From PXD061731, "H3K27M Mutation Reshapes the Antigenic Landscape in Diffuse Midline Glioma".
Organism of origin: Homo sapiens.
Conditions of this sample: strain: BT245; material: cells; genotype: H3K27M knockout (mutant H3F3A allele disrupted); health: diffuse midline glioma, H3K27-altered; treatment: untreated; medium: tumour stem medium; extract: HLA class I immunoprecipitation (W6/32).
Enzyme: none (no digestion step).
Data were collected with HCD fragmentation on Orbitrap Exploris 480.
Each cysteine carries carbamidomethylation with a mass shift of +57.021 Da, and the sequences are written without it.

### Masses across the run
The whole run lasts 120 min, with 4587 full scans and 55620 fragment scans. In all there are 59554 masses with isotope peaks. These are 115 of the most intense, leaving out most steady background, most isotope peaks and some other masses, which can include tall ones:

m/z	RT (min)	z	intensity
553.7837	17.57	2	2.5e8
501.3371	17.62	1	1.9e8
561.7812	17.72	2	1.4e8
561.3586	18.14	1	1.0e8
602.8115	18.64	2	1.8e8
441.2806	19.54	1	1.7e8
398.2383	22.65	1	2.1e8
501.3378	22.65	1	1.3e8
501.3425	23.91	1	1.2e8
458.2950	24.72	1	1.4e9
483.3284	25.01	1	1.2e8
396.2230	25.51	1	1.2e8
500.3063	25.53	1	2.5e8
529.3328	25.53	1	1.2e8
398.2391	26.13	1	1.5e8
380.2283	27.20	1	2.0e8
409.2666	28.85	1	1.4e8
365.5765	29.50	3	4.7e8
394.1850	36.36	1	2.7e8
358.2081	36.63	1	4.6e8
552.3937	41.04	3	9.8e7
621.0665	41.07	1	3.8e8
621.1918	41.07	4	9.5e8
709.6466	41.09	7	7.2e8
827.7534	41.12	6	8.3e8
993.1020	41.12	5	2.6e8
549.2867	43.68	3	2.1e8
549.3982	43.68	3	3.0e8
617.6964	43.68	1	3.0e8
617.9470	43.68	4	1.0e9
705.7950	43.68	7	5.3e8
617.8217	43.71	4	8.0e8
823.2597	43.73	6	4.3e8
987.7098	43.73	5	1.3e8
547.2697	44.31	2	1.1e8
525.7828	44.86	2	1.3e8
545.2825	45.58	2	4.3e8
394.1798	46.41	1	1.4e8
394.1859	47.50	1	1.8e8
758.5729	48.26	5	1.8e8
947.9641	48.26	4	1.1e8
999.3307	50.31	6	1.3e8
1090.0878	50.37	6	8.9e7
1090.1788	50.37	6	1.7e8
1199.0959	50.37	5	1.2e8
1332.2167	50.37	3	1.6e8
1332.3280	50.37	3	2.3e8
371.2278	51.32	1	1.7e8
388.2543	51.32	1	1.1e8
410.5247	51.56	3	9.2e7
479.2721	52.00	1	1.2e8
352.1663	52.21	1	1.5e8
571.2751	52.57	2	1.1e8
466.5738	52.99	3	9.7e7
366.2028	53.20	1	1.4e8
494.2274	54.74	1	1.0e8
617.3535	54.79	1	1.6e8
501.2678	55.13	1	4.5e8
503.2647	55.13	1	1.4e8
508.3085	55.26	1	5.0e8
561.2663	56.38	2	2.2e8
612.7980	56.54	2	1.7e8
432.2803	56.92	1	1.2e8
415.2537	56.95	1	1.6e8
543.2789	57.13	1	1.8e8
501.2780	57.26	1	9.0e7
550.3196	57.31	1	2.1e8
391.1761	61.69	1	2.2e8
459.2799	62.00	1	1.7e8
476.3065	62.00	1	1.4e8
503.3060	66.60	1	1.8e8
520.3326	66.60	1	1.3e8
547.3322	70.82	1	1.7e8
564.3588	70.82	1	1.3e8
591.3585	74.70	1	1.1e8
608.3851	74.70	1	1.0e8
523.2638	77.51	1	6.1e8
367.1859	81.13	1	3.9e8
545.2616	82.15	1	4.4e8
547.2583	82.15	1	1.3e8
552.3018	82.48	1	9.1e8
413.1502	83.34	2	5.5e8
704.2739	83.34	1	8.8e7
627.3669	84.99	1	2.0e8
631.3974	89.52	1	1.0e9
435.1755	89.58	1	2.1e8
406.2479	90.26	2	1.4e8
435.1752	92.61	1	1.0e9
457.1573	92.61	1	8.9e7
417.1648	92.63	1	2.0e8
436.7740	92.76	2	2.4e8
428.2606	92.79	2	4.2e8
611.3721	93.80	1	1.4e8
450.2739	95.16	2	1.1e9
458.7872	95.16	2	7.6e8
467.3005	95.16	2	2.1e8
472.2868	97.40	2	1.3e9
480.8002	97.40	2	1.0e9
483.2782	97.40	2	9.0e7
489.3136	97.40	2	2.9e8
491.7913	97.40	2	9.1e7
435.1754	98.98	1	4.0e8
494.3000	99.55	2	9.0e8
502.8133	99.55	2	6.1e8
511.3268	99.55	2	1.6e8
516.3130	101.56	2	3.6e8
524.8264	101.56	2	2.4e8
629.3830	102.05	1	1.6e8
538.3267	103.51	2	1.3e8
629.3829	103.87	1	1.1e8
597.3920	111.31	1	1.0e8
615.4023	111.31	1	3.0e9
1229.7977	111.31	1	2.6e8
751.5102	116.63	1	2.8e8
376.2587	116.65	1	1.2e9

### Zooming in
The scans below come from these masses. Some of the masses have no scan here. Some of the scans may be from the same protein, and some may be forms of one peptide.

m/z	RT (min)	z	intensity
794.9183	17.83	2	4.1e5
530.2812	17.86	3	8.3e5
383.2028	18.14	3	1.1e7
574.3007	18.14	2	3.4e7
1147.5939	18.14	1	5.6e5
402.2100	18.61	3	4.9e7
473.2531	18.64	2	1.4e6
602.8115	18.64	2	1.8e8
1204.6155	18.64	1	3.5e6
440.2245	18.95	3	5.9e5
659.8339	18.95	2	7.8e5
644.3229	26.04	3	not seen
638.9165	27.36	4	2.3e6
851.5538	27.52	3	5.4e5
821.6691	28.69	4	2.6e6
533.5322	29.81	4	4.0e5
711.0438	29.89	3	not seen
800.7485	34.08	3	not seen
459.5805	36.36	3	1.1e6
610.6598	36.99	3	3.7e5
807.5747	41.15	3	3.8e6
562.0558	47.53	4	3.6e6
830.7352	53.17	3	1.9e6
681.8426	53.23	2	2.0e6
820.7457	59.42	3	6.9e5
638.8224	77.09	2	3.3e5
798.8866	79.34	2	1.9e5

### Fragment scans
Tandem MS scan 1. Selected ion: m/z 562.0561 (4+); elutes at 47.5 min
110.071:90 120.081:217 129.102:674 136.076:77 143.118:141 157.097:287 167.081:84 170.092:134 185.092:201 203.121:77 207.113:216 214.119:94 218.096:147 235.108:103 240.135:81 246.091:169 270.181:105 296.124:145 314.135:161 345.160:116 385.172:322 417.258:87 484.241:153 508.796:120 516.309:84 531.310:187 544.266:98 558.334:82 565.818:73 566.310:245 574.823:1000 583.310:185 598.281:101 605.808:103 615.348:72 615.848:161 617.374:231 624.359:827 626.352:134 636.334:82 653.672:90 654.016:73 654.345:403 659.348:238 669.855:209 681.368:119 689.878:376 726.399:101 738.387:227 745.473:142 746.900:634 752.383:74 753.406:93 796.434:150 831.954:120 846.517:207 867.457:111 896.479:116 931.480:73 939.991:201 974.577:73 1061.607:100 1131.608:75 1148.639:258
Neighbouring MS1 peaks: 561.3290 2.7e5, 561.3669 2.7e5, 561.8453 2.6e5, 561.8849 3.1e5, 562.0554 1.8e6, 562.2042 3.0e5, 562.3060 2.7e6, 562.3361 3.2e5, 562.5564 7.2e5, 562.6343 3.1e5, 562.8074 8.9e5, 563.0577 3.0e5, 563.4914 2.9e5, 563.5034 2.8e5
Possible sequences:
  VGLPSEAVNMVSSQTKTVRKN - confident, 99%
Protein: Overexpressed in colon carcinoma 1 protein (OCC1, Q8TAD7)
Peaks accounted for: y3 = 417.258 | y5 = 617.374 | y6 = 745.473 | y7 = 846.517 | y8 = 974.577 | y9 = 1061.607 | y9^2+ = 531.310 | y10 = 1148.639 | y10^2+ = 574.823 | y11^2+ = 624.359 | y12^2+ = 689.878 | y13^2+ = 746.900 | y14^2+ = 796.434 | y15^2+ = 831.954 | y16^2+ = 896.479 | y17^2+ = 939.991 | y18^3+ = 659.348 | b2 = 157.097 | b3 = 270.181 | b6 = 583.310 | b7 = 654.345 | b9 = 867.457 | y10-NH3 = 1131.608 | y10-H2O^2+ = 565.818 | y10-NH3^2+ = 566.310 | y11-H2O^2+ = 615.348 | y11-NH3^2+ = 615.848 | y12-NH3^2+ = 681.368 | y13-NH3^2+ = 738.387 | y17-NH3^2+ = 931.480 | b7-H2O = 636.334 | a2 = 129.102 | a7 = 626.352 | internal-PS-H2O = 167.081 | internal-PS = 185.092 | internal-VN = 214.119 | internal-NM-CO = 218.096 | internal-NM = 246.091 | internal-PSE-H2O = 296.124 | internal-PSE = 314.135 | internal-VNM = 345.160 | internal-PSEA = 385.172 | internal-PSEAV = 484.241 | internal-PSEAVN = 598.281

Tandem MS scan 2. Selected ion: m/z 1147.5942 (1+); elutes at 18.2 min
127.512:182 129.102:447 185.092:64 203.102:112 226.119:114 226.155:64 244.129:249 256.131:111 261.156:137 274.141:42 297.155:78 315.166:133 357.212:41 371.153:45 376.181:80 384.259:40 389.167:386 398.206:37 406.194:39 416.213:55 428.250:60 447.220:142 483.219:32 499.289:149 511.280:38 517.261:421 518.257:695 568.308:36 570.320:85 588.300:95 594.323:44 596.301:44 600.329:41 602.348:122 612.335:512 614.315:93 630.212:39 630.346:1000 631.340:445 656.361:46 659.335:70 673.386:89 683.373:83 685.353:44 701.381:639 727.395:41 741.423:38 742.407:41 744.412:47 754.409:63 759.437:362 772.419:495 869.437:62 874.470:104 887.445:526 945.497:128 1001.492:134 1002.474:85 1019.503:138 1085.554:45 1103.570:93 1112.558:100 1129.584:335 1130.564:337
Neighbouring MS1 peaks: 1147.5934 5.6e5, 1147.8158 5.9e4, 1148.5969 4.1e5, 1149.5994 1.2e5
Possible sequences:
  TTADKIAADNK - confident, 99%
Protein: Immunoglobulin G-binding protein A (spa, P38507, Staphylococcus aureus), a common contaminant
Peaks accounted for: y2 = 261.156 | y3 = 376.181 | y4 = 447.220 | y5 = 518.257 | y6 = 631.340 | y7 = 759.437 | y8 = 874.470 | y9 = 945.497 | b2 = 203.102 | b3 = 274.141 | b4 = 389.167 | b5 = 517.261 | b6 = 630.346 | b7 = 701.381 | b8 = 772.419 | b9 = 887.445 | b10 = 1001.492 | y1-H2O = 129.102 | y6-NH3 = 614.315 | y7-H2O = 741.423 | y7-NH3 = 742.407 | b6-H2O = 612.335 | b7-H2O = 683.373 | b8-H2O = 754.409 | b9-H2O = 869.437 | a6 = 602.348 | a7 = 673.386 | precursor-H2O = 1129.584 | precursor-NH3 = 1130.564 | internal-DK = 244.129 | internal-ADK = 315.166 | internal-DKI = 357.212 | internal-KIAA = 384.259 | internal-TADK = 416.213 | internal-ADKI = 428.250

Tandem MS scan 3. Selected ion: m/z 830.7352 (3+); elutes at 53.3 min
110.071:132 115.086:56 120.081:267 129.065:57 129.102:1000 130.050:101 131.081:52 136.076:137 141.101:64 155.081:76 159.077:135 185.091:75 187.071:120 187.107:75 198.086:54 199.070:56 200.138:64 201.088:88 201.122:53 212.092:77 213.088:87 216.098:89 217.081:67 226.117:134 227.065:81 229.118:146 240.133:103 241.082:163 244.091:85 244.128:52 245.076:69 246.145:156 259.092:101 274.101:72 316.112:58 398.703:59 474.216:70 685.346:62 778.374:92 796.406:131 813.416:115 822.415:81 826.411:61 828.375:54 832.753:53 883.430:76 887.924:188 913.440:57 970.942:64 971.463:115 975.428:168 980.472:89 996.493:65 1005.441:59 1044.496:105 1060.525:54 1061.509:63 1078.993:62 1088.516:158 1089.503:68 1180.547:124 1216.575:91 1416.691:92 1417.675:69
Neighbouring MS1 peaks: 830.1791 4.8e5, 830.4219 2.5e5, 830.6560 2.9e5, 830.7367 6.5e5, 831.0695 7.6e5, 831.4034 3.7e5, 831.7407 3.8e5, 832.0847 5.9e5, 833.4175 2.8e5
Possible sequences:
  NEEQRNGFIQSLKDDPSQSANL - probable, 90%
Protein: Immunoglobulin G-binding protein A (spa, P38507, Staphylococcus aureus), a common contaminant
Peaks accounted for: y2 = 246.145 | b2 = 244.091 | b8 = 975.428 | b9 = 1088.516 | b10 = 1216.575 | b12 = 1416.691 | b15^2+ = 887.924 | y2-NH3 = 229.118 | b2-NH3 = 227.065 | b17-NH3^2+ = 971.463 | b19-NH3^2+ = 1078.993 | a2 = 216.098 | a9 = 1060.525 | imm F = 120.081

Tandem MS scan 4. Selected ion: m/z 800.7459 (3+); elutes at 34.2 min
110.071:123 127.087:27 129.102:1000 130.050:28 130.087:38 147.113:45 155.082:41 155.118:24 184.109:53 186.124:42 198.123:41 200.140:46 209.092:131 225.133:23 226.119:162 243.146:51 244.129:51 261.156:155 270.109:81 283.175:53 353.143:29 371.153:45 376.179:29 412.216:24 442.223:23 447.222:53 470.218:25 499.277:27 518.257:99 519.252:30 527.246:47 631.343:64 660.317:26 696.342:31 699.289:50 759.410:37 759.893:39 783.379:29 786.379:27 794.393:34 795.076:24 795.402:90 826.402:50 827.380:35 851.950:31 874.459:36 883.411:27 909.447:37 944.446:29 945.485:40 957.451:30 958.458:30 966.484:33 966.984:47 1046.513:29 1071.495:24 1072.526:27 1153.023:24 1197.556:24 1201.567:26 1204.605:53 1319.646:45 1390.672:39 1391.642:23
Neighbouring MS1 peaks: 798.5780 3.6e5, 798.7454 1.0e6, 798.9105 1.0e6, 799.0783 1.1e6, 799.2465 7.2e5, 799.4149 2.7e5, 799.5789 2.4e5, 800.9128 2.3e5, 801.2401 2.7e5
Against scan 2, this peptide measures about 1252.63 Da heavier. Recurring here: that scan's y2, y3, y4, y5, y6, y8 and y9.
Possible sequences:
  PGDTVNDIAKANGTTADKIAADNK - probable, 90%
Protein: Immunoglobulin G-binding protein A (spa, P38507, Staphylococcus aureus), a common contaminant
Peaks accounted for: y1 = 147.113 | y2 = 261.156 | y3 = 376.179 | y4 = 447.222 | y5 = 518.257 | y6 = 631.343 | y8 = 874.459 | y9 = 945.485 | y12 = 1204.605 | y15^2+ = 759.410 | b2 = 155.082 | b3 = 270.109 | b4 = 371.153 | b5 = 470.218 | b7 = 699.289 | b9 = 883.411 | y1-H2O = 129.102 | y1-NH3 = 130.087 | y2-H2O = 243.146 | y2-NH3 = 244.129 | b4-H2O = 353.143 | a2 = 127.087 | precursor-NH3^3+ = 795.076

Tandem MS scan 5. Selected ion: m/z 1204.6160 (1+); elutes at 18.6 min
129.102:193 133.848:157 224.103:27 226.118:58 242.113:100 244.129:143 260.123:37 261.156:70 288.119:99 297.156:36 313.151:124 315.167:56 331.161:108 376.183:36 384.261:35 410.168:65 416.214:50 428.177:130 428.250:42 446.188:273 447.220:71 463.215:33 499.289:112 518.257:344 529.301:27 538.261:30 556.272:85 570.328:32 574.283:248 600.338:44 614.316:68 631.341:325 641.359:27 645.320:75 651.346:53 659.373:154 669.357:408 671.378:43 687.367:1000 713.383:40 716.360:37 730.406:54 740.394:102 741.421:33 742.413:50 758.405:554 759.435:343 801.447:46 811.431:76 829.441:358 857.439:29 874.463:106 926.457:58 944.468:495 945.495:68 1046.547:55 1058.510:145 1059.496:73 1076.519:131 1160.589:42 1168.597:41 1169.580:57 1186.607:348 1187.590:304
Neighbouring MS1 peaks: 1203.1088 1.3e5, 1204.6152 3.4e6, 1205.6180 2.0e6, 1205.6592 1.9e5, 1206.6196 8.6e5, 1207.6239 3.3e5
Against scan 2, the neutral mass is about 57.02 Da heavier. Shared peaks include scan 2's y2, y3, y4, y5, y6, y7, y8 and y9. Shifted by that mass: that scan's b2 to 260.123 (b3 here), b3 to 331.161 (b4 here), b4 to 446.188 (b5 here), b5 to 574.283 (b6 here), b6 to 687.367 (b7 here).
Possible sequences:
  GTTADKIAADNK - confident, 99%
Protein: Immunoglobulin G-binding protein A (spa, P38507, Staphylococcus aureus), a common contaminant
Peaks accounted for: y2 = 261.156 | y3 = 376.183 | y4 = 447.220 | y5 = 518.257 | y6 = 631.341 | y7 = 759.435 | y8 = 874.463 | y9 = 945.495 | y10 = 1046.547 | b3 = 260.123 | b4 = 331.161 | b5 = 446.188 | b6 = 574.283 | b7 = 687.367 | b8 = 758.405 | b9 = 829.441 | b10 = 944.468 | b11 = 1058.510 | y1-H2O = 129.102 | y6-NH3 = 614.316 | y7-H2O = 741.421 | y7-NH3 = 742.413 | y8-NH3 = 857.439 | b6-H2O = 556.272 | b7-H2O = 669.357 | b8-H2O = 740.394 | b9-H2O = 811.431 | b10-H2O = 926.457 | a7 = 659.373 | a8 = 730.406 | a9 = 801.447 | precursor-H2O = 1186.607 | precursor-NH3 = 1187.590 | internal-DK = 244.129 | internal-TAD = 288.119 | internal-ADK = 315.167 | internal-KIAA = 384.261 | internal-TADK = 416.214 | internal-ADKI = 428.250

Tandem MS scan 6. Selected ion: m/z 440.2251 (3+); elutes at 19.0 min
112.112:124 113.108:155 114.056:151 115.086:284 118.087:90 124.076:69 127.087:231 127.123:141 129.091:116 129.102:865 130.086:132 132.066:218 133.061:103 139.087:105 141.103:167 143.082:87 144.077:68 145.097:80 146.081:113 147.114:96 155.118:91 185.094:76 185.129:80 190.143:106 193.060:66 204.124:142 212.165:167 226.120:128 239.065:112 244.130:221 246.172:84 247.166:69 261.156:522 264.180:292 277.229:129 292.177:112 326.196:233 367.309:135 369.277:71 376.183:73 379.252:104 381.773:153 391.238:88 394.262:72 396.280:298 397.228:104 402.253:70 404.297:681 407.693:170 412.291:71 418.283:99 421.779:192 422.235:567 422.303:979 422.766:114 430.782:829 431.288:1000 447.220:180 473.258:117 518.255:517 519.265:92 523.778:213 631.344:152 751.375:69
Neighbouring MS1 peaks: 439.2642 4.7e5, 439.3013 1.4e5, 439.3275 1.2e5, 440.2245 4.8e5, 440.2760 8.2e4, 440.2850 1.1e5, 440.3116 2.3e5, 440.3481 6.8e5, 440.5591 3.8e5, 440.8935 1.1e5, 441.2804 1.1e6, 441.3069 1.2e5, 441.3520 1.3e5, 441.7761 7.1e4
Against scan 5, this peptide measures about 114.04 Da heavier. Shared peaks include that scan's y2, y3, y4, y5 and y6.
Possible sequences:
  NGTTADKIAADNK - confident, 99%
Protein: Immunoglobulin G-binding protein A (spa, P38507, Staphylococcus aureus), a common contaminant
Peaks accounted for: y1 = 147.114 | y2 = 261.156 | y3 = 376.183 | y4 = 447.220 | y5 = 518.255 | y6 = 631.344 | y9^2+ = 473.258 | y10^2+ = 523.778 | y1-H2O = 129.102 | y1-NH3 = 130.086 | y2-NH3 = 244.130 | a2 = 144.077

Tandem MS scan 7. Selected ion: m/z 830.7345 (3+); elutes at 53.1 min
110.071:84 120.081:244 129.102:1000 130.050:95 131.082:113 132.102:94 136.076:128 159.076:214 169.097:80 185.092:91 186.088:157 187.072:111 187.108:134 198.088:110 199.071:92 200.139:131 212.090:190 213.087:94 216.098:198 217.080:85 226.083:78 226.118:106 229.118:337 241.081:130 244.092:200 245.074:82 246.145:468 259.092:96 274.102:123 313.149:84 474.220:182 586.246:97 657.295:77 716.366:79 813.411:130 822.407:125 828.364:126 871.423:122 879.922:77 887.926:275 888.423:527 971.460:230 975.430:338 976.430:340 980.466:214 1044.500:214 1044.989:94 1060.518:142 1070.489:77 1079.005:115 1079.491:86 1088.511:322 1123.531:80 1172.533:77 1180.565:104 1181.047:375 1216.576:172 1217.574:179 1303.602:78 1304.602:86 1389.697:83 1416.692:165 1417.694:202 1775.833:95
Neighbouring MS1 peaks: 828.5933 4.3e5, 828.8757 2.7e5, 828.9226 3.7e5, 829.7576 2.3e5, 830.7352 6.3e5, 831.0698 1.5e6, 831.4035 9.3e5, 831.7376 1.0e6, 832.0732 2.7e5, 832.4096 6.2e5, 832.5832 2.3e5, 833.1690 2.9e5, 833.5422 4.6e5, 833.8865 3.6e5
Same precursor as scan 3 and at about the same time. The peaks in common include that scan's b2, b8, b9, b10, b12, b15^2+ and y2.
Possible sequences:
  NEEQRNGFIQSLKDDPSQSANL - confident, 99%
Protein: Immunoglobulin G-binding protein A (spa, P38507, Staphylococcus aureus), a common contaminant
Peaks accounted for: y1 = 132.102 | y2 = 246.145 | y7 = 716.366 | b2 = 244.092 | b5 = 657.295 | b7 = 828.364 | b8 = 975.430 | b9 = 1088.511 | b10 = 1216.576 | b11 = 1303.602 | b12 = 1416.692 | b15^2+ = 887.926 | y2-NH3 = 229.118 | b2-H2O = 226.083 | b9-H2O = 1070.489 | b17-NH3^2+ = 971.460 | b19-NH3^2+ = 1079.005 | a2 = 216.098 | a9 = 1060.518 | internal-PSQ = 313.149 | imm F = 120.081 | b15^2+ isotope = 888.423 | b8 isotope = 976.430 | b10 isotope = 1217.574 | b11 isotope = 1304.602 | b12 isotope = 1417.694

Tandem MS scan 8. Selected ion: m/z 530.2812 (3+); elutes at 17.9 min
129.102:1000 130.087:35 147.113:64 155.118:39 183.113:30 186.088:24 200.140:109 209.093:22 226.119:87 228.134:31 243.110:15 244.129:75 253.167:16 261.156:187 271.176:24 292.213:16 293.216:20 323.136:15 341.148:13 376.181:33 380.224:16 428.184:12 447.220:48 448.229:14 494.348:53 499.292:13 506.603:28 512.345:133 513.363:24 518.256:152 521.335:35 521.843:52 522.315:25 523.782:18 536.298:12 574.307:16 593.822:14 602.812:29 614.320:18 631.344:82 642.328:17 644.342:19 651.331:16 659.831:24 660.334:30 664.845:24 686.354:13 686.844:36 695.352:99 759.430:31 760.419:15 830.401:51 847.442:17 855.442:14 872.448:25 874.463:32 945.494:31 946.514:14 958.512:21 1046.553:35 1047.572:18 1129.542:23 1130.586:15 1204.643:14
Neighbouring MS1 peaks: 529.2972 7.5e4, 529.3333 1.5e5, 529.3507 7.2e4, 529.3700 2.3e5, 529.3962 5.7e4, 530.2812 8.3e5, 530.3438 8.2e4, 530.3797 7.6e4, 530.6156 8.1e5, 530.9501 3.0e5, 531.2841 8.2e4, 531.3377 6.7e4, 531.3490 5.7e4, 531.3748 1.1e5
Compared with scan 6, this peptide measures about 270.17 Da heavier. The peaks in common include that scan's y1, y2, y3, y4, y5, y6 and y10^2+.
Possible sequences:
  AKANGTTADKIAADNK - confident, 99%
Protein: Immunoglobulin G-binding protein A (spa, P38507, Staphylococcus aureus), a common contaminant
Peaks accounted for: y1 = 147.113 | y2 = 261.156 | y3 = 376.181 | y4 = 447.220 | y5 = 518.256 | y6 = 631.344 | y7 = 759.430 | y7^2+ = 380.224 | y8 = 874.463 | y9 = 945.494 | y10 = 1046.553 | y10^2+ = 523.782 | y11^2+ = 574.307 | y12^2+ = 602.812 | y13^2+ = 659.831 | y14^2+ = 695.352 | y15^3+ = 506.603 | b2 = 200.140 | b3 = 271.176 | b7 = 644.342 | b9 = 830.401 | b10 = 958.512 | b11^2+ = 536.298 | b14^2+ = 664.845 | y1-H2O = 129.102 | y1-NH3 = 130.087 | y2-NH3 = 244.129 | y6-NH3 = 614.320 | y11-NH3 = 1130.586 | y13-NH3^2+ = 651.331 | y14-H2O^2+ = 686.354 | y14-NH3^2+ = 686.844 | b2-NH3 = 183.113 | b3-H2O = 253.167 | internal-AN = 186.088 | internal-ANG = 243.110 | y13^2+ isotope = 660.334

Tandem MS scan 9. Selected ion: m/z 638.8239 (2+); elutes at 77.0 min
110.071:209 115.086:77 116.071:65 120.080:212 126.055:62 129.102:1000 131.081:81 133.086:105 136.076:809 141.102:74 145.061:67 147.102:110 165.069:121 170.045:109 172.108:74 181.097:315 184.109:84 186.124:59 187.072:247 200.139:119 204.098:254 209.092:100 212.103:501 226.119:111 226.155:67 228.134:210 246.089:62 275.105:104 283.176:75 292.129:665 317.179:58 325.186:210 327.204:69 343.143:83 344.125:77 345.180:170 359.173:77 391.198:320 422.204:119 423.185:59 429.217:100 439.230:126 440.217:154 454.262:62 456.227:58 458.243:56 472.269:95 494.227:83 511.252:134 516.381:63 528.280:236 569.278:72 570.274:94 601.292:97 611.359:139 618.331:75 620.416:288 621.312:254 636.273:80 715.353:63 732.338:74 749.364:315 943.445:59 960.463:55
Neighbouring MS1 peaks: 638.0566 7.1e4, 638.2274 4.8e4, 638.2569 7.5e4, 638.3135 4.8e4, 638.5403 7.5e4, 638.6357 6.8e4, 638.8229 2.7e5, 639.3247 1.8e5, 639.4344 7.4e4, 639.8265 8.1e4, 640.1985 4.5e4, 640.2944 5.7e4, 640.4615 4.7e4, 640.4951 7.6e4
Possible sequences:
  YQVLNMPNLNA - probable, 95%
Protein: Immunoglobulin G-binding protein A (spa, P38507, Staphylococcus aureus), a common contaminant
Peaks accounted for: y2 = 204.098 | y3 = 317.179 | y5 = 528.280 | b2 = 292.129 | b3 = 391.198 | b5 = 618.331 | b6 = 749.364 | b8 = 960.463 | y2-NH3 = 187.072 | y5-NH3 = 511.252 | b2-NH3 = 275.105 | b5-NH3 = 601.292 | b6-NH3 = 732.338 | b8-NH3 = 943.445 | internal-PNL = 325.186 | internal-VLN = 327.204 | internal-NMP = 343.143 | internal-LNM = 359.173 | internal-PNLN = 439.230 | internal-LNMP = 456.227 | internal-VLNM = 458.243 | imm Y = 136.076

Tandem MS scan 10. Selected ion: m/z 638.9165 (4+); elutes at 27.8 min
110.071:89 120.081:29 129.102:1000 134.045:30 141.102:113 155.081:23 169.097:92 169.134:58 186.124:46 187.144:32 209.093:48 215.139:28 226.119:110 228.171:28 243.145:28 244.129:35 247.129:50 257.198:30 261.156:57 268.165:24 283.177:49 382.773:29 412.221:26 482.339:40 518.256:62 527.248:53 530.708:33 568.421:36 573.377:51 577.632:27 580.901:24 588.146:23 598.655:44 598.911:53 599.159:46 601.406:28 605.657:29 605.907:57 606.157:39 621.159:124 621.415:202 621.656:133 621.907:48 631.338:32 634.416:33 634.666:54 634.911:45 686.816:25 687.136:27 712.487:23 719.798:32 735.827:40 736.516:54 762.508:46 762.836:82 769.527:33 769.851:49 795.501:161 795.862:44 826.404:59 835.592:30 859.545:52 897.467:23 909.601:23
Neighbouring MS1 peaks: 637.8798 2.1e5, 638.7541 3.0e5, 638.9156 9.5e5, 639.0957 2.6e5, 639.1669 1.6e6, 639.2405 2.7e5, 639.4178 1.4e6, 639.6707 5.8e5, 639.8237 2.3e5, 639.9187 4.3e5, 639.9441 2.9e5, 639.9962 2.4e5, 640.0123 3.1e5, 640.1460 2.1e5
Possible sequences:
  APVKKLVVKGGKKKKQVLKFTLD - confident, 99%
Protein: Large ribosomal subunit protein eL22 (RPL22, P35268)
Peaks accounted for: y1 = 134.045 | y2 = 247.129 | y14^2+ = 795.501 | y15^2+ = 859.545 | y19^3+ = 719.798 | y20^3+ = 762.508 | y22^4+ = 621.159 | b2 = 169.097 | b3 = 268.165 | b7 = 736.516 | b8 = 835.592 | b9^2+ = 482.339 | b15^3+ = 530.708 | b19^3+ = 686.816 | b20^3+ = 735.827 | b21^3+ = 769.527 | a2 = 141.102 | precursor-H2O^4+ = 634.416 | precursor-NH3^4+ = 634.666 | internal-KGG = 243.145 | imm F = 120.081 | y22^4+ isotope = 621.415 | precursor-NH3^4+ isotope = 634.911

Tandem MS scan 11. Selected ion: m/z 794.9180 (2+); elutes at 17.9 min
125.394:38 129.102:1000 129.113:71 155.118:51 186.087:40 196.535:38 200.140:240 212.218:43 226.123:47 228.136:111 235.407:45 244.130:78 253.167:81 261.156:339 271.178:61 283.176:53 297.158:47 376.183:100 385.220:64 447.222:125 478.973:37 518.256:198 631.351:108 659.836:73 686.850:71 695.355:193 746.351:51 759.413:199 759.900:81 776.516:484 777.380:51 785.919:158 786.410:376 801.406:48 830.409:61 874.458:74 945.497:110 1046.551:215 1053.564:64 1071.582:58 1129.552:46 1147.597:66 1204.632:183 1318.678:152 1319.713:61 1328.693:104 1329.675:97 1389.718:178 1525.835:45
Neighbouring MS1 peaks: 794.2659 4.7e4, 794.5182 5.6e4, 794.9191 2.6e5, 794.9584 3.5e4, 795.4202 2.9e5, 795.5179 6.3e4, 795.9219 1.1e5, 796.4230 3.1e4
Same neutral mass as scan 8, at another charge and at about the same time. The peaks in common include that scan's y4, y5, y6, y8, y9, y10, y13^2+ and y14^2+.
Possible sequences:
  AKANGTTADKIAADNK - confident, 99%
Protein: Immunoglobulin G-binding protein A (spa, P38507, Staphylococcus aureus), a common contaminant
Peaks accounted for: y2 = 261.156 | y3 = 376.183 | y4 = 447.222 | y5 = 518.256 | y6 = 631.351 | y8 = 874.458 | y9 = 945.497 | y10 = 1046.551 | y11 = 1147.597 | y12 = 1204.632 | y13 = 1318.678 | y13^2+ = 659.836 | y14 = 1389.718 | y14^2+ = 695.355 | y15^2+ = 759.413 | b2 = 200.140 | b3 = 271.178 | b4 = 385.220 | b9 = 830.409 | b11 = 1071.582 | b14 = 1328.693 | y1-H2O = 129.102 | y2-NH3 = 244.130 | y14-NH3^2+ = 686.850 | b3-H2O = 253.167 | b11-H2O = 1053.564 | precursor-H2O^2+ = 785.919 | precursor-NH3^2+ = 786.410 | internal-AN = 186.087

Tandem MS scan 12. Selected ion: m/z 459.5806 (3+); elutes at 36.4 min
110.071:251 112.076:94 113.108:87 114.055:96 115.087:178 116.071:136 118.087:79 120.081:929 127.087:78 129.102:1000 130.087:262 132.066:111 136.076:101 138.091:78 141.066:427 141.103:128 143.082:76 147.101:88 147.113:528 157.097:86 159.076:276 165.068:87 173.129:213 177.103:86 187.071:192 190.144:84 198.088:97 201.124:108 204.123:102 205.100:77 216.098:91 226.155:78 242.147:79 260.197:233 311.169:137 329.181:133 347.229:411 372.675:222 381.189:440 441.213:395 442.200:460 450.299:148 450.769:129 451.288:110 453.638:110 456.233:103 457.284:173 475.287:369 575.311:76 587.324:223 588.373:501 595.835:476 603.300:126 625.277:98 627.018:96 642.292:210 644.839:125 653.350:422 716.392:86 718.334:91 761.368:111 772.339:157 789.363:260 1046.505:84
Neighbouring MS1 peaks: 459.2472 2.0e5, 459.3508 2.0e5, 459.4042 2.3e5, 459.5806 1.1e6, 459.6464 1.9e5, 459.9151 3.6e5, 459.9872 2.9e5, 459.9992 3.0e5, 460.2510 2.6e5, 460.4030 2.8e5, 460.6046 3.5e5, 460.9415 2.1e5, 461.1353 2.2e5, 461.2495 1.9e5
Possible sequences:
  ADQRNGFIQSLK - confident, 99%
Protein: Immunoglobulin G-binding protein A (spa, P38507, Staphylococcus aureus), a common contaminant
Peaks accounted for: y1 = 147.113 | y2 = 260.197 | y3 = 347.229 | y4 = 475.287 | y5 = 588.373 | y10^2+ = 595.835 | y11^2+ = 653.350 | b2 = 187.071 | b6 = 642.292 | b7 = 789.363 | y1-H2O = 129.102 | y1-NH3 = 130.087 | y10-NH3^2+ = 587.324 | y11-NH3^2+ = 644.839 | b7-NH3 = 772.339 | a2 = 159.076 | a7 = 761.368 | internal-SL-CO = 173.129 | internal-QS-H2O = 198.088 | internal-SL = 201.124 | internal-QS = 216.098 | internal-IQS-H2O = 311.169 | internal-IQS = 329.181 | internal-QRNG = 456.233 | imm F = 120.081

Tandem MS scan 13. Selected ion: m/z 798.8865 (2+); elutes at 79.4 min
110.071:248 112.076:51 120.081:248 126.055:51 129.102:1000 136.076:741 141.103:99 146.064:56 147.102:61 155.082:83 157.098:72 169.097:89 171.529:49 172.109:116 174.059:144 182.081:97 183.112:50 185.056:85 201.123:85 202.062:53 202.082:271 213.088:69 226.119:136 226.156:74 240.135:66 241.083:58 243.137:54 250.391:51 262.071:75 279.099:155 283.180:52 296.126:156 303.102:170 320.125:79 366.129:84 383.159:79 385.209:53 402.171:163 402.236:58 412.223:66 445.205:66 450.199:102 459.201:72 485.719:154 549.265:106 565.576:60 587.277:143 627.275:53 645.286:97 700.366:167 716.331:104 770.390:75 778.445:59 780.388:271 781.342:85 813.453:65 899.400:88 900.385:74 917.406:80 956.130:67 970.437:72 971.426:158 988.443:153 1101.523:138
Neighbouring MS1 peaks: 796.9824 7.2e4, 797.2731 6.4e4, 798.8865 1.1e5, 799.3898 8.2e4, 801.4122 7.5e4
Possible sequences:
  (ac)-MEVKDANSALLSNY - confident, 99%
Protein: DNA-directed RNA polymerase III subunit RPC9 (CRCP, O75575)
Peaks accounted for: y1 = 182.081 | y2 = 296.126 | y3 = 383.159 | b1 = 174.059 | b2 = 303.102 | b3 = 402.171 | b5 = 645.286 | b6 = 716.331 | b8 = 917.406 | b8^2+ = 459.201 | b9 = 988.443 | b10 = 1101.523 | y2-NH3 = 279.099 | y3-NH3 = 366.129 | b5-H2O = 627.275 | b8-H2O = 899.400 | b8-NH3 = 900.385 | b8-H2O^2+ = 450.199 | b9-H2O = 970.437 | b9-NH3 = 971.426 | b9-H2O^2+ = 485.719 | a1 = 146.064 | internal-LS-H2O = 183.112 | internal-LS = 201.123 | internal-NS = 202.082 | imm Y = 136.076

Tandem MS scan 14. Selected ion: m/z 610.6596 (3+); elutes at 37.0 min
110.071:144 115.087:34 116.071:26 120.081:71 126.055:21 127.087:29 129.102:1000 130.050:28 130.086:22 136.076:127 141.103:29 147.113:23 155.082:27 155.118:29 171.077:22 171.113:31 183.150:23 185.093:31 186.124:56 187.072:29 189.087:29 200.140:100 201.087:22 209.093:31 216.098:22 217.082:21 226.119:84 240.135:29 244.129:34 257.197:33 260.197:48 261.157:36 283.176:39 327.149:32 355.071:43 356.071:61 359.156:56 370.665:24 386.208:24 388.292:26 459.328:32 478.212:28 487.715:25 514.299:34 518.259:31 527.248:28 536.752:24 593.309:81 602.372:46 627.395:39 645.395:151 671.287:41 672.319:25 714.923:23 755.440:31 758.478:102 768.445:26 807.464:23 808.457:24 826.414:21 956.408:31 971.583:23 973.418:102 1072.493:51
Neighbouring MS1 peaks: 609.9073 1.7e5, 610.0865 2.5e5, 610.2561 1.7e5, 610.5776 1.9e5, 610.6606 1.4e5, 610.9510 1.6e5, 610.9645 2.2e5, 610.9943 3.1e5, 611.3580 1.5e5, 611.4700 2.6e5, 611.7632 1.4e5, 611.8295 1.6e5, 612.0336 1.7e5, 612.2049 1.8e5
Possible sequences:
  KDDPSQSTNVLGEAKKL - confident, 99%
Protein: Immunoglobulin G-binding protein A (spa, P38507, Staphylococcus aureus), a common contaminant
Peaks accounted for: y2 = 260.197 | y3 = 388.292 | y4 = 459.328 | y6 = 645.395 | y7 = 758.478 | y9 = 971.583 | b2 = 244.129 | b3 = 359.156 | b9 = 973.418 | b10 = 1072.493 | b10^2+ = 536.752 | b2-H2O = 226.119 | b3-H2O^2+ = 171.077 | b6-H2O^2+ = 327.149 | b7-H2O^2+ = 370.665 | b9-H2O^2+ = 478.212

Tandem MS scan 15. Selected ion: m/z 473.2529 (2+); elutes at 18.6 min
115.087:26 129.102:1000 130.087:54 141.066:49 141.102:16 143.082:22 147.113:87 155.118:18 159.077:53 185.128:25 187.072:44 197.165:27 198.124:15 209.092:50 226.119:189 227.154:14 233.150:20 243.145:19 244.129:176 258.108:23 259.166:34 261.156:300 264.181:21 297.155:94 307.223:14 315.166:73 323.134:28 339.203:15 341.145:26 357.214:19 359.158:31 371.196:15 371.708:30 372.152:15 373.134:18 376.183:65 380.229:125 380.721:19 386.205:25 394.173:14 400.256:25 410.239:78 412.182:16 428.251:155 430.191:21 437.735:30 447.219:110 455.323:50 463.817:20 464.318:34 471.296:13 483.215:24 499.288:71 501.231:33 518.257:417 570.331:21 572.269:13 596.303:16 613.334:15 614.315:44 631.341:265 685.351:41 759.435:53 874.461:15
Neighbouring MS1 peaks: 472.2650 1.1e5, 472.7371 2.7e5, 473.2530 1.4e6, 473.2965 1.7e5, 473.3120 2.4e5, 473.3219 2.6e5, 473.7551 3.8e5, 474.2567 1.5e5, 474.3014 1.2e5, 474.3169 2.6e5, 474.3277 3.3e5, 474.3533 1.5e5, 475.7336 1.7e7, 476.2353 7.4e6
Compared with scan 2, the neutral mass is about 202.10 Da lighter. Shared peaks include scan 2's y2, y3, y4, y5, y6, y7 and y8. Shifted by that mass: that scan's b4 to 187.072 (b2 here), b5 to 315.166 (b3 here), b6 to 428.251 (b4 here), b7 to 499.288 (b5 here), b8 to 570.331 (b6 here).
Possible sequences:
  ADKIAADNK - confident, 99%
Protein: Immunoglobulin G-binding protein A (spa, P38507, Staphylococcus aureus), a common contaminant
Peaks accounted for: y1 = 147.113 | y2 = 261.156 | y3 = 376.183 | y4 = 447.219 | y5 = 518.257 | y6 = 631.341 | y7 = 759.435 | y8 = 874.461 | y8^2+ = 437.735 | b2 = 187.072 | b3 = 315.166 | b4 = 428.251 | b5 = 499.288 | b6 = 570.331 | b7 = 685.351 | y1-H2O = 129.102 | y1-NH3 = 130.087 | y2-H2O = 243.145 | y2-NH3 = 244.129 | y3-NH3 = 359.158 | y4-NH3 = 430.191 | y5-NH3 = 501.231 | y6-H2O = 613.334 | y6-NH3 = 614.315 | y7-NH3^2+ = 371.708 | b3-H2O = 297.155 | b4-H2O = 410.239 | a2 = 159.077 | a4 = 400.256 | a5 = 471.296 | internal-AA-CO = 115.087 | internal-AA = 143.082 | internal-IA = 185.128 | internal-AAD = 258.108 | internal-DKI = 357.214 | internal-IAAD = 371.196 | internal-AADN = 372.152

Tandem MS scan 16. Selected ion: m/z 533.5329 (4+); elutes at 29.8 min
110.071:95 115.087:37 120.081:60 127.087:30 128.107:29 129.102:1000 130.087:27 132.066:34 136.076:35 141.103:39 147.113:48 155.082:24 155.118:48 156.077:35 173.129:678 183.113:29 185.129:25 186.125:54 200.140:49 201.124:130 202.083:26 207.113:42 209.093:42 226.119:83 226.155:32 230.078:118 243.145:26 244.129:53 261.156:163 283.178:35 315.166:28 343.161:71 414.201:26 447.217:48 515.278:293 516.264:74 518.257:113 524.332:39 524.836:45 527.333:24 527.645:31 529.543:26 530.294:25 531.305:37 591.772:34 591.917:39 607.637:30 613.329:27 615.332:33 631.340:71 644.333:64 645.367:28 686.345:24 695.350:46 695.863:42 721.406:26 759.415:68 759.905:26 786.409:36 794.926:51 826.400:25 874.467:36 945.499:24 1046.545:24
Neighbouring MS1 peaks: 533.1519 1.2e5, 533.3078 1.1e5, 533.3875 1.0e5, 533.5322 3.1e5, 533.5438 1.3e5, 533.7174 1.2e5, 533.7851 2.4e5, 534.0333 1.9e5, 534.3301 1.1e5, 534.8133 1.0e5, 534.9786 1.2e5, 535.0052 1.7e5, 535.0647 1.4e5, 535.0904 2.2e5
Compared with scan 4, this peptide measures about 269.11 Da lighter. Recurring here: scan 4's y1, y2, y4, y5, y6, y8 and y9.
Possible sequences:
  TVNDIAKANGTTADKIAADNK - confident, 99%
Protein: Immunoglobulin G-binding protein A (spa, P38507, Staphylococcus aureus), a common contaminant
Peaks accounted for: y1 = 147.113 | y2 = 261.156 | y4 = 447.217 | y5 = 518.257 | y6 = 631.340 | y8 = 874.467 | y9 = 945.499 | y10 = 1046.545 | y14^2+ = 695.350 | y16^2+ = 794.926 | y19^3+ = 644.333 | b2 = 201.124 | b3 = 315.166 | y1-H2O = 129.102 | y1-NH3 = 130.087 | y2-H2O = 243.145 | y2-NH3 = 244.129 | y6-H2O = 613.329 | y14-H2O^2+ = 686.345 | y16-NH3^2+ = 786.409 | b2-H2O = 183.113 | a2 = 173.129 | internal-NDI = 343.161 | internal-NDIA = 414.201

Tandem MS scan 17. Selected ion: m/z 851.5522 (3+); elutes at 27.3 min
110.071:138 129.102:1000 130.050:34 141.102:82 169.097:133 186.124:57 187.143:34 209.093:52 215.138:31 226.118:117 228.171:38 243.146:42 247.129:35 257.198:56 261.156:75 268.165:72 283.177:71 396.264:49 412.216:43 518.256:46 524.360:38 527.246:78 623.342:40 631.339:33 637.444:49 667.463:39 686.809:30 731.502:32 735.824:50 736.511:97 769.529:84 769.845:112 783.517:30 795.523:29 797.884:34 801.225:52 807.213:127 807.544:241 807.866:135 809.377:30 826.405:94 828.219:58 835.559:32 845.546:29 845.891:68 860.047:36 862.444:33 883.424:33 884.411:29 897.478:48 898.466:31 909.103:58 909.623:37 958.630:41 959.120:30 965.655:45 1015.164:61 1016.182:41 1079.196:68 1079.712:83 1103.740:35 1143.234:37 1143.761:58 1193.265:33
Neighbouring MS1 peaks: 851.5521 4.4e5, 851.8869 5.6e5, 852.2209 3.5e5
The same neutral mass as scan 10, at another charge and at about the same time. The peaks in common include that scan's b2, b3, b7 and y2.
Possible sequences:
  APVKKLVVKGGKKKKQVLKFTLD - confident, 99%
Protein: Large ribosomal subunit protein eL22 (RPL22, P35268)
Peaks accounted for: y2 = 247.129 | y5 = 623.342 | y18^2+ = 1015.164 | y19^2+ = 1079.196 | y20^2+ = 1143.234 | y21^3+ = 795.523 | b2 = 169.097 | b3 = 268.165 | b4 = 396.264 | b5 = 524.360 | b6 = 637.444 | b7 = 736.511 | b13^2+ = 667.463 | b14^2+ = 731.502 | b17^2+ = 909.103 | b18^2+ = 965.655 | a2 = 141.102 | precursor-H2O^3+ = 845.546 | precursor-NH3^3+ = 845.891 | internal-KGG = 243.146

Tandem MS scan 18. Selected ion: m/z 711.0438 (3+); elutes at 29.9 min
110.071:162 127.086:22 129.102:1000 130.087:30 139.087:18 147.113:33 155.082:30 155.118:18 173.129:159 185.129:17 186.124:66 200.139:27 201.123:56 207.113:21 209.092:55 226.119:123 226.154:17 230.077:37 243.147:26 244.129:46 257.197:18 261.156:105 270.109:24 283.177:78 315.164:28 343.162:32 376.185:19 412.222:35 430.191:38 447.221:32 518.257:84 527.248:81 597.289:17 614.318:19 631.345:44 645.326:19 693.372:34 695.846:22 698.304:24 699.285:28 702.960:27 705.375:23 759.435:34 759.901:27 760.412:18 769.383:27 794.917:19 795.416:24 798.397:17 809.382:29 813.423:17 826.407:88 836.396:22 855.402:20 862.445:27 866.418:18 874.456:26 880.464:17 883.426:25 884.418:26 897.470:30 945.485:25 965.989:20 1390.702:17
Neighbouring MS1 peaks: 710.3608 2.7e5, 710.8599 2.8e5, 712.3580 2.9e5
The same neutral mass as scan 16, in a different charge state and at about the same time. The peaks in common include scan 16's y1, y2, y4, y5, y6, y8, y9 and y16^2+.
Possible sequences:
  TVNDIAKANGTTADKIAADNK - confident, 99%
Protein: Immunoglobulin G-binding protein A (spa, P38507, Staphylococcus aureus), a common contaminant
Peaks accounted for: y1 = 147.113 | y2 = 261.156 | y3 = 376.185 | y4 = 447.221 | y5 = 518.257 | y6 = 631.345 | y7 = 759.435 | y8 = 874.456 | y9 = 945.485 | y16^2+ = 794.917 | y19^2+ = 965.989 | b2 = 201.123 | b3 = 315.164 | b4 = 430.191 | b6 = 614.318 | y1-H2O = 129.102 | y1-NH3 = 130.087 | y2-H2O = 243.147 | y2-NH3 = 244.129 | b6-NH3 = 597.289 | a2 = 173.129 | precursor-NH3^3+ = 705.375 | internal-NDI = 343.162 | y16^2+ isotope = 795.416

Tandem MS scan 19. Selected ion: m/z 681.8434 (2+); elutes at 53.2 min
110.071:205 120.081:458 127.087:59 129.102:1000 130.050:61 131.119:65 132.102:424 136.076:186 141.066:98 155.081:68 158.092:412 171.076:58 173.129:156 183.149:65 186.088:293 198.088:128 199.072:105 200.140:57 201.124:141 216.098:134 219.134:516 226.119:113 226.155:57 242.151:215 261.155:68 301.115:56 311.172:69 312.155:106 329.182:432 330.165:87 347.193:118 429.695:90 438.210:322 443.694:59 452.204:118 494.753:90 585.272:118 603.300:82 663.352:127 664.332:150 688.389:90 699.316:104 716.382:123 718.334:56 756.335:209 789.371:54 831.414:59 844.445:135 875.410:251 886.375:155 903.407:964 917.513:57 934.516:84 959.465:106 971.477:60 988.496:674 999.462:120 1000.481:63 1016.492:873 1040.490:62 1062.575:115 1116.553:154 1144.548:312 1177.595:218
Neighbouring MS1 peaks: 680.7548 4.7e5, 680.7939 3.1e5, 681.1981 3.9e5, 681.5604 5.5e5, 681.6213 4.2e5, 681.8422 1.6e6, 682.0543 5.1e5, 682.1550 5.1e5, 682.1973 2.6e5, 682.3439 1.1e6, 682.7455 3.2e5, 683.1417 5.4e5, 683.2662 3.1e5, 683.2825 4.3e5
Possible sequences:
  NADQRNGFIQSL - confident, 99%
Protein: Immunoglobulin G-binding protein A (spa, P38507, Staphylococcus aureus), a common contaminant
Peaks accounted for: y1 = 132.102 | y2 = 219.134 | y3 = 347.193 | y8 = 934.516 | y9 = 1062.575 | y10 = 1177.595 | b2 = 186.088 | b3 = 301.115 | b5 = 585.272 | b6 = 699.316 | b7 = 756.335 | b8 = 903.407 | b8^2+ = 452.204 | b9 = 1016.492 | b10 = 1144.548 | y2-H2O = 201.124 | y3-H2O = 329.182 | y3-NH3 = 330.165 | b8-NH3 = 886.375 | b8-NH3^2+ = 443.694 | b9-NH3 = 999.462 | a2 = 158.092 | a8 = 875.410 | a9 = 988.496 | a10 = 1116.553 | internal-QS-H2O = 198.088 | internal-QS = 216.098 | internal-IQ = 242.151 | imm F = 120.081

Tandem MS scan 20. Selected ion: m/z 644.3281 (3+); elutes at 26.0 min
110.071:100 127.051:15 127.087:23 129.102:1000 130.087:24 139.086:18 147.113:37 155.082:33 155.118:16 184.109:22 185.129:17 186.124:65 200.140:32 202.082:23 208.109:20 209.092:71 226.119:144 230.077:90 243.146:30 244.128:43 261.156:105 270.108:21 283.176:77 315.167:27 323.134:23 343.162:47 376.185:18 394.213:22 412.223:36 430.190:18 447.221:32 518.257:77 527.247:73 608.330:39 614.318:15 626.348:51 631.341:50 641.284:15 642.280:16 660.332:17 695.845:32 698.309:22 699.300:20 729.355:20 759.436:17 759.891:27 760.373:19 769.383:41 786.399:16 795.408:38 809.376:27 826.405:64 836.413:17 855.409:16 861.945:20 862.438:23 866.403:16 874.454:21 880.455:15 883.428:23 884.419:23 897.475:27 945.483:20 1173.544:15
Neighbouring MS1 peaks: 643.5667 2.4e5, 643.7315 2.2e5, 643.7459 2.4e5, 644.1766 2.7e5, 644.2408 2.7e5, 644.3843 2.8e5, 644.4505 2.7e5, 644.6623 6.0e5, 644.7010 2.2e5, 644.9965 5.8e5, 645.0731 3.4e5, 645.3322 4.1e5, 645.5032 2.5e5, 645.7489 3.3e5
Compared with scan 16, the neutral mass is about 200.14 Da lighter. Recurring here: that scan's y1, y2, y4, y5 and y6.
Possible sequences:
  NDIAKANGTTADKIAADNK - probable, 90%
Protein: Immunoglobulin G-binding protein A (spa, P38507, Staphylococcus aureus), a common contaminant
Peaks accounted for: y1 = 147.113 | y2 = 261.156 | y3 = 376.185 | y4 = 447.221 | y5 = 518.257 | y6 = 631.341 | y7 = 759.436 | b2 = 230.077 | b3 = 343.162 | y1-H2O = 129.102 | y1-NH3 = 130.087 | y2-H2O = 243.146 | y2-NH3 = 244.128 | y4-NH3 = 430.190 | y6-NH3 = 614.318 | y16-NH3^2+ = 786.399 | a2 = 202.082 | a3 = 315.167

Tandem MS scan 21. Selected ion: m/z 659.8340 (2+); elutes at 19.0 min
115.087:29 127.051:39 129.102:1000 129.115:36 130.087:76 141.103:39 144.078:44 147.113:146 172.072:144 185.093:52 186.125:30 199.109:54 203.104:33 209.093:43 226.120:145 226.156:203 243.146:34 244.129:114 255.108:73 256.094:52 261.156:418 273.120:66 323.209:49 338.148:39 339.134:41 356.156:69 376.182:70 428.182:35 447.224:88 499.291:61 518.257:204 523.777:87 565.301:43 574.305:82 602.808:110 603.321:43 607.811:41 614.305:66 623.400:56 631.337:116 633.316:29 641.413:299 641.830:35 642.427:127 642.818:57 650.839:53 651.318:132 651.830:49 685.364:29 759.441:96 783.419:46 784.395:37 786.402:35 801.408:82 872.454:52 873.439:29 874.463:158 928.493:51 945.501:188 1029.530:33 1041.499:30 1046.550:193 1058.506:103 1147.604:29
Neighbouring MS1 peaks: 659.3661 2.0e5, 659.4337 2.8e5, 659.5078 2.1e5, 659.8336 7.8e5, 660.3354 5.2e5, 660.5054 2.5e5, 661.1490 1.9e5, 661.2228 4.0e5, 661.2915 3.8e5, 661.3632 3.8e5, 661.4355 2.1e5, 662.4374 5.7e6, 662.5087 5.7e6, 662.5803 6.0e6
The same neutral mass as scan 6, at another charge and at about the same time. Shared peaks include that scan's y1, y2, y3, y4, y5, y6 and y10^2+.
Possible sequences:
  NGTTADKIAADNK - confident, 99%
Protein: Immunoglobulin G-binding protein A (spa, P38507, Staphylococcus aureus), a common contaminant
Peaks accounted for: y1 = 147.113 | y2 = 261.156 | y3 = 376.182 | y4 = 447.224 | y5 = 518.257 | y6 = 631.337 | y7 = 759.441 | y8 = 874.463 | y9 = 945.501 | y10 = 1046.550 | y10^2+ = 523.777 | y11 = 1147.604 | y11^2+ = 574.305 | y12^2+ = 602.808 | b2 = 172.072 | b3 = 273.120 | b8 = 801.408 | b9 = 872.454 | b11 = 1058.506 | y1-H2O = 129.102 | y1-NH3 = 130.087 | y2-H2O = 243.146 | y2-NH3 = 244.129 | y6-NH3 = 614.305 | y10-NH3 = 1029.530 | y11-H2O^2+ = 565.301 | b3-H2O = 255.108 | b3-NH3 = 256.094 | b4-H2O = 356.156 | b5-NH3 = 428.182 | b8-NH3 = 784.395 | b11-NH3 = 1041.499 | a2 = 144.078 | precursor-H2O^2+ = 650.839 | precursor-NH3^2+ = 651.318 | internal-TT-H2O = 185.093 | internal-TT = 203.104

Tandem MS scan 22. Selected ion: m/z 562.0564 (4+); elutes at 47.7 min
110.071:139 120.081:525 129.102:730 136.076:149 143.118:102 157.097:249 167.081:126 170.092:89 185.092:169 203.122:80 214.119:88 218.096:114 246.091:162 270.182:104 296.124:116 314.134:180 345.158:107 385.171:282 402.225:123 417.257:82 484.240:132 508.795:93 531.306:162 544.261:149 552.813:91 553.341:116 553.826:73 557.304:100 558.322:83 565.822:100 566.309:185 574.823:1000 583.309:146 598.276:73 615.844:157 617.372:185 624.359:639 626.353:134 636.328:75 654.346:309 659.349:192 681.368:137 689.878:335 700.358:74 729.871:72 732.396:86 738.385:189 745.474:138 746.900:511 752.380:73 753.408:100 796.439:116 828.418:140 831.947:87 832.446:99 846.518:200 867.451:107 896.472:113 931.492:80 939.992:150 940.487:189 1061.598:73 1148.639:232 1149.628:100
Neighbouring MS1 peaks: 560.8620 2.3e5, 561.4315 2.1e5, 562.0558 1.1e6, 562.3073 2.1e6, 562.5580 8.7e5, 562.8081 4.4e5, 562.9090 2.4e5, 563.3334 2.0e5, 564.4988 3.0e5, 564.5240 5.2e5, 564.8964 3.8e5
The same precursor as scan 1 and at about the same time. The peaks in common include that scan's y11^2+, y12^2+, y13^2+, y14^2+, y15^2+, y16^2+, y17^2+ and y18^3+.
Possible sequences:
  VGLPSEAVNMVSSQTKTVRKN - confident, 99%
Protein: Overexpressed in colon carcinoma 1 protein (OCC1, Q8TAD7)
Peaks accounted for: y3 = 417.257 | y5 = 617.372 | y6 = 745.474 | y7 = 846.518 | y9 = 1061.598 | y9^2+ = 531.306 | y10 = 1148.639 | y10^2+ = 574.823 | y11^2+ = 624.359 | y12^2+ = 689.878 | y13^2+ = 746.900 | y14^2+ = 796.439 | y15^2+ = 831.947 | y16^2+ = 896.472 | y17^2+ = 939.992 | y18^3+ = 659.349 | b2 = 157.097 | b3 = 270.182 | b6 = 583.309 | b7 = 654.346 | b8 = 753.408 | b9 = 867.451 | y10-H2O^2+ = 565.822 | y10-NH3^2+ = 566.309 | y11-NH3^2+ = 615.844 | y12-NH3^2+ = 681.368 | y13-NH3^2+ = 738.385 | b7-H2O = 636.328 | a2 = 129.102 | a7 = 626.353 | internal-PS-H2O = 167.081 | internal-PS = 185.092 | internal-VN = 214.119 | internal-NM-CO = 218.096 | internal-NM = 246.091 | internal-PSE-H2O = 296.124 | internal-PSE = 314.134 | internal-VNM = 345.158 | internal-PSEA = 385.171 | internal-PSEAV = 484.240 | y15^2+ isotope = 832.446 | y17^2+ isotope = 940.487

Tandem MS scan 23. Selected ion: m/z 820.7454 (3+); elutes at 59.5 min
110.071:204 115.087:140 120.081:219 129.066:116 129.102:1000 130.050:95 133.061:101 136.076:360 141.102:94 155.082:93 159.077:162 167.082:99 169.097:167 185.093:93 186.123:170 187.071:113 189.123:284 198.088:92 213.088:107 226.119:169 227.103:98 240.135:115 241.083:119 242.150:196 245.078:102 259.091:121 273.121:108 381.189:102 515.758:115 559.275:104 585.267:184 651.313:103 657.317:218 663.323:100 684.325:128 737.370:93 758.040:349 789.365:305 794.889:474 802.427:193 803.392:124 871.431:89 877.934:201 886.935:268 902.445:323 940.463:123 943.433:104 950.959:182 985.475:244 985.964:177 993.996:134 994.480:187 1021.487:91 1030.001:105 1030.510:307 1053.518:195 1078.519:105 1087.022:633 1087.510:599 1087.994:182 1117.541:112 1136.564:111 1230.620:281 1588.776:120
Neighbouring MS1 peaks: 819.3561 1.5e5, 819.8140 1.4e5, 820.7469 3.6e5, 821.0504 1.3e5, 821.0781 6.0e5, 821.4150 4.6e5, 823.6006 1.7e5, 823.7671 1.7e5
Possible sequences:
  ADQRNGFIQSLKDDPSQSANVLG - confident, 99%
Protein: Immunoglobulin G-binding protein A (spa, P38507, Staphylococcus aureus), a common contaminant
Peaks accounted for: y2 = 189.123 | b2 = 187.071 | b5 = 585.267 | b7 = 789.365 | b8 = 902.445 | b9 = 1030.510 | b9^2+ = 515.758 | b10 = 1117.541 | b10^2+ = 559.275 | b11 = 1230.620 | b13^2+ = 737.370 | b14 = 1588.776 | b14^2+ = 794.889 | b16^2+ = 886.935 | b17^2+ = 950.959 | b18^2+ = 994.480 | b19^2+ = 1030.001 | b20^2+ = 1087.022 | b21^2+ = 1136.564 | b16-H2O^2+ = 877.934 | b18-H2O^2+ = 985.475 | b18-NH3^2+ = 985.964 | b19-NH3^2+ = 1021.487 | b20-NH3^2+ = 1078.519 | a2 = 159.077 | internal-PS-H2O = 167.082 | internal-PS = 185.093 | internal-DP = 213.088 | internal-IQ = 242.150 | internal-SAN = 273.121 | imm F = 120.081

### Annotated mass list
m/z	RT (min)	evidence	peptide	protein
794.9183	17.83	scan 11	AKANGTTADKIAADNK	spa of Staphylococcus aureus, a contaminant
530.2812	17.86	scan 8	AKANGTTADKIAADNK	spa of Staphylococcus aureus, a contaminant
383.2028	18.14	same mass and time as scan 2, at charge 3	TTADKIAADNK	spa of Staphylococcus aureus, a contaminant
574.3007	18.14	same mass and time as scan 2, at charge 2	TTADKIAADNK	spa of Staphylococcus aureus, a contaminant
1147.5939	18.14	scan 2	TTADKIAADNK	spa of Staphylococcus aureus, a contaminant
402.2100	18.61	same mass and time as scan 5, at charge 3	GTTADKIAADNK	spa of Staphylococcus aureus, a contaminant
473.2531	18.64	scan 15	ADKIAADNK	spa of Staphylococcus aureus, a contaminant
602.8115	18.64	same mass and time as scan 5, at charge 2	GTTADKIAADNK	spa of Staphylococcus aureus, a contaminant
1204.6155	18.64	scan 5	GTTADKIAADNK	spa of Staphylococcus aureus, a contaminant
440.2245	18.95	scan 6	NGTTADKIAADNK	spa of Staphylococcus aureus, a contaminant
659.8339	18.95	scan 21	NGTTADKIAADNK	spa of Staphylococcus aureus, a contaminant
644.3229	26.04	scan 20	NDIAKANGTTADKIAADNK	spa of Staphylococcus aureus, a contaminant
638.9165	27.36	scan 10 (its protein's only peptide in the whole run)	APVKKLVVKGGKKKKQVLKFTLD	RPL22 (rests on one peptide)
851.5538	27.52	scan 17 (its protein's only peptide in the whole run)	APVKKLVVKGGKKKKQVLKFTLD	RPL22 (rests on one peptide)
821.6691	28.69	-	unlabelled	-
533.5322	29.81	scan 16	TVNDIAKANGTTADKIAADNK	spa of Staphylococcus aureus, a contaminant
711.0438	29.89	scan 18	TVNDIAKANGTTADKIAADNK	spa of Staphylococcus aureus, a contaminant
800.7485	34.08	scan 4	PGDTVNDIAKANGTTADKIAADNK	spa of Staphylococcus aureus, a contaminant
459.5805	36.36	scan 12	ADQRNGFIQSLK	spa of Staphylococcus aureus, a contaminant
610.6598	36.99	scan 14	KDDPSQSTNVLGEAKKL	spa of Staphylococcus aureus, a contaminant
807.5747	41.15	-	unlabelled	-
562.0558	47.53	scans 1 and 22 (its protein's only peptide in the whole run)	VGLPSEAVNMVSSQTKTVRKN	OCC1 (rests on one peptide)
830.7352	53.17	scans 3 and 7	NEEQRNGFIQSLKDDPSQSANL	spa of Staphylococcus aureus, a contaminant
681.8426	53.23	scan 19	NADQRNGFIQSL	spa of Staphylococcus aureus, a contaminant
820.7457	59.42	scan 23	ADQRNGFIQSLKDDPSQSANVLG	spa of Staphylococcus aureus, a contaminant
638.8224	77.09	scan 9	YQVLNMPNLNA	spa of Staphylococcus aureus, a contaminant
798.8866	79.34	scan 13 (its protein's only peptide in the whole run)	(ac)-MEVKDANSALLSNY	CRCP (rests on one peptide)

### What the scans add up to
- Scans 2, 3, 4, 5, 6, 7, 8, 9, 11, 12, 14, 15, 16, 18, 19, 20, 21 and 23: 14 peptides of Immunoglobulin G-binding protein A (spa, P38507, Staphylococcus aureus), a common contaminant. These scans cover residues 48-80, 130-146, 176-197 and 419-442 of its 508 residues.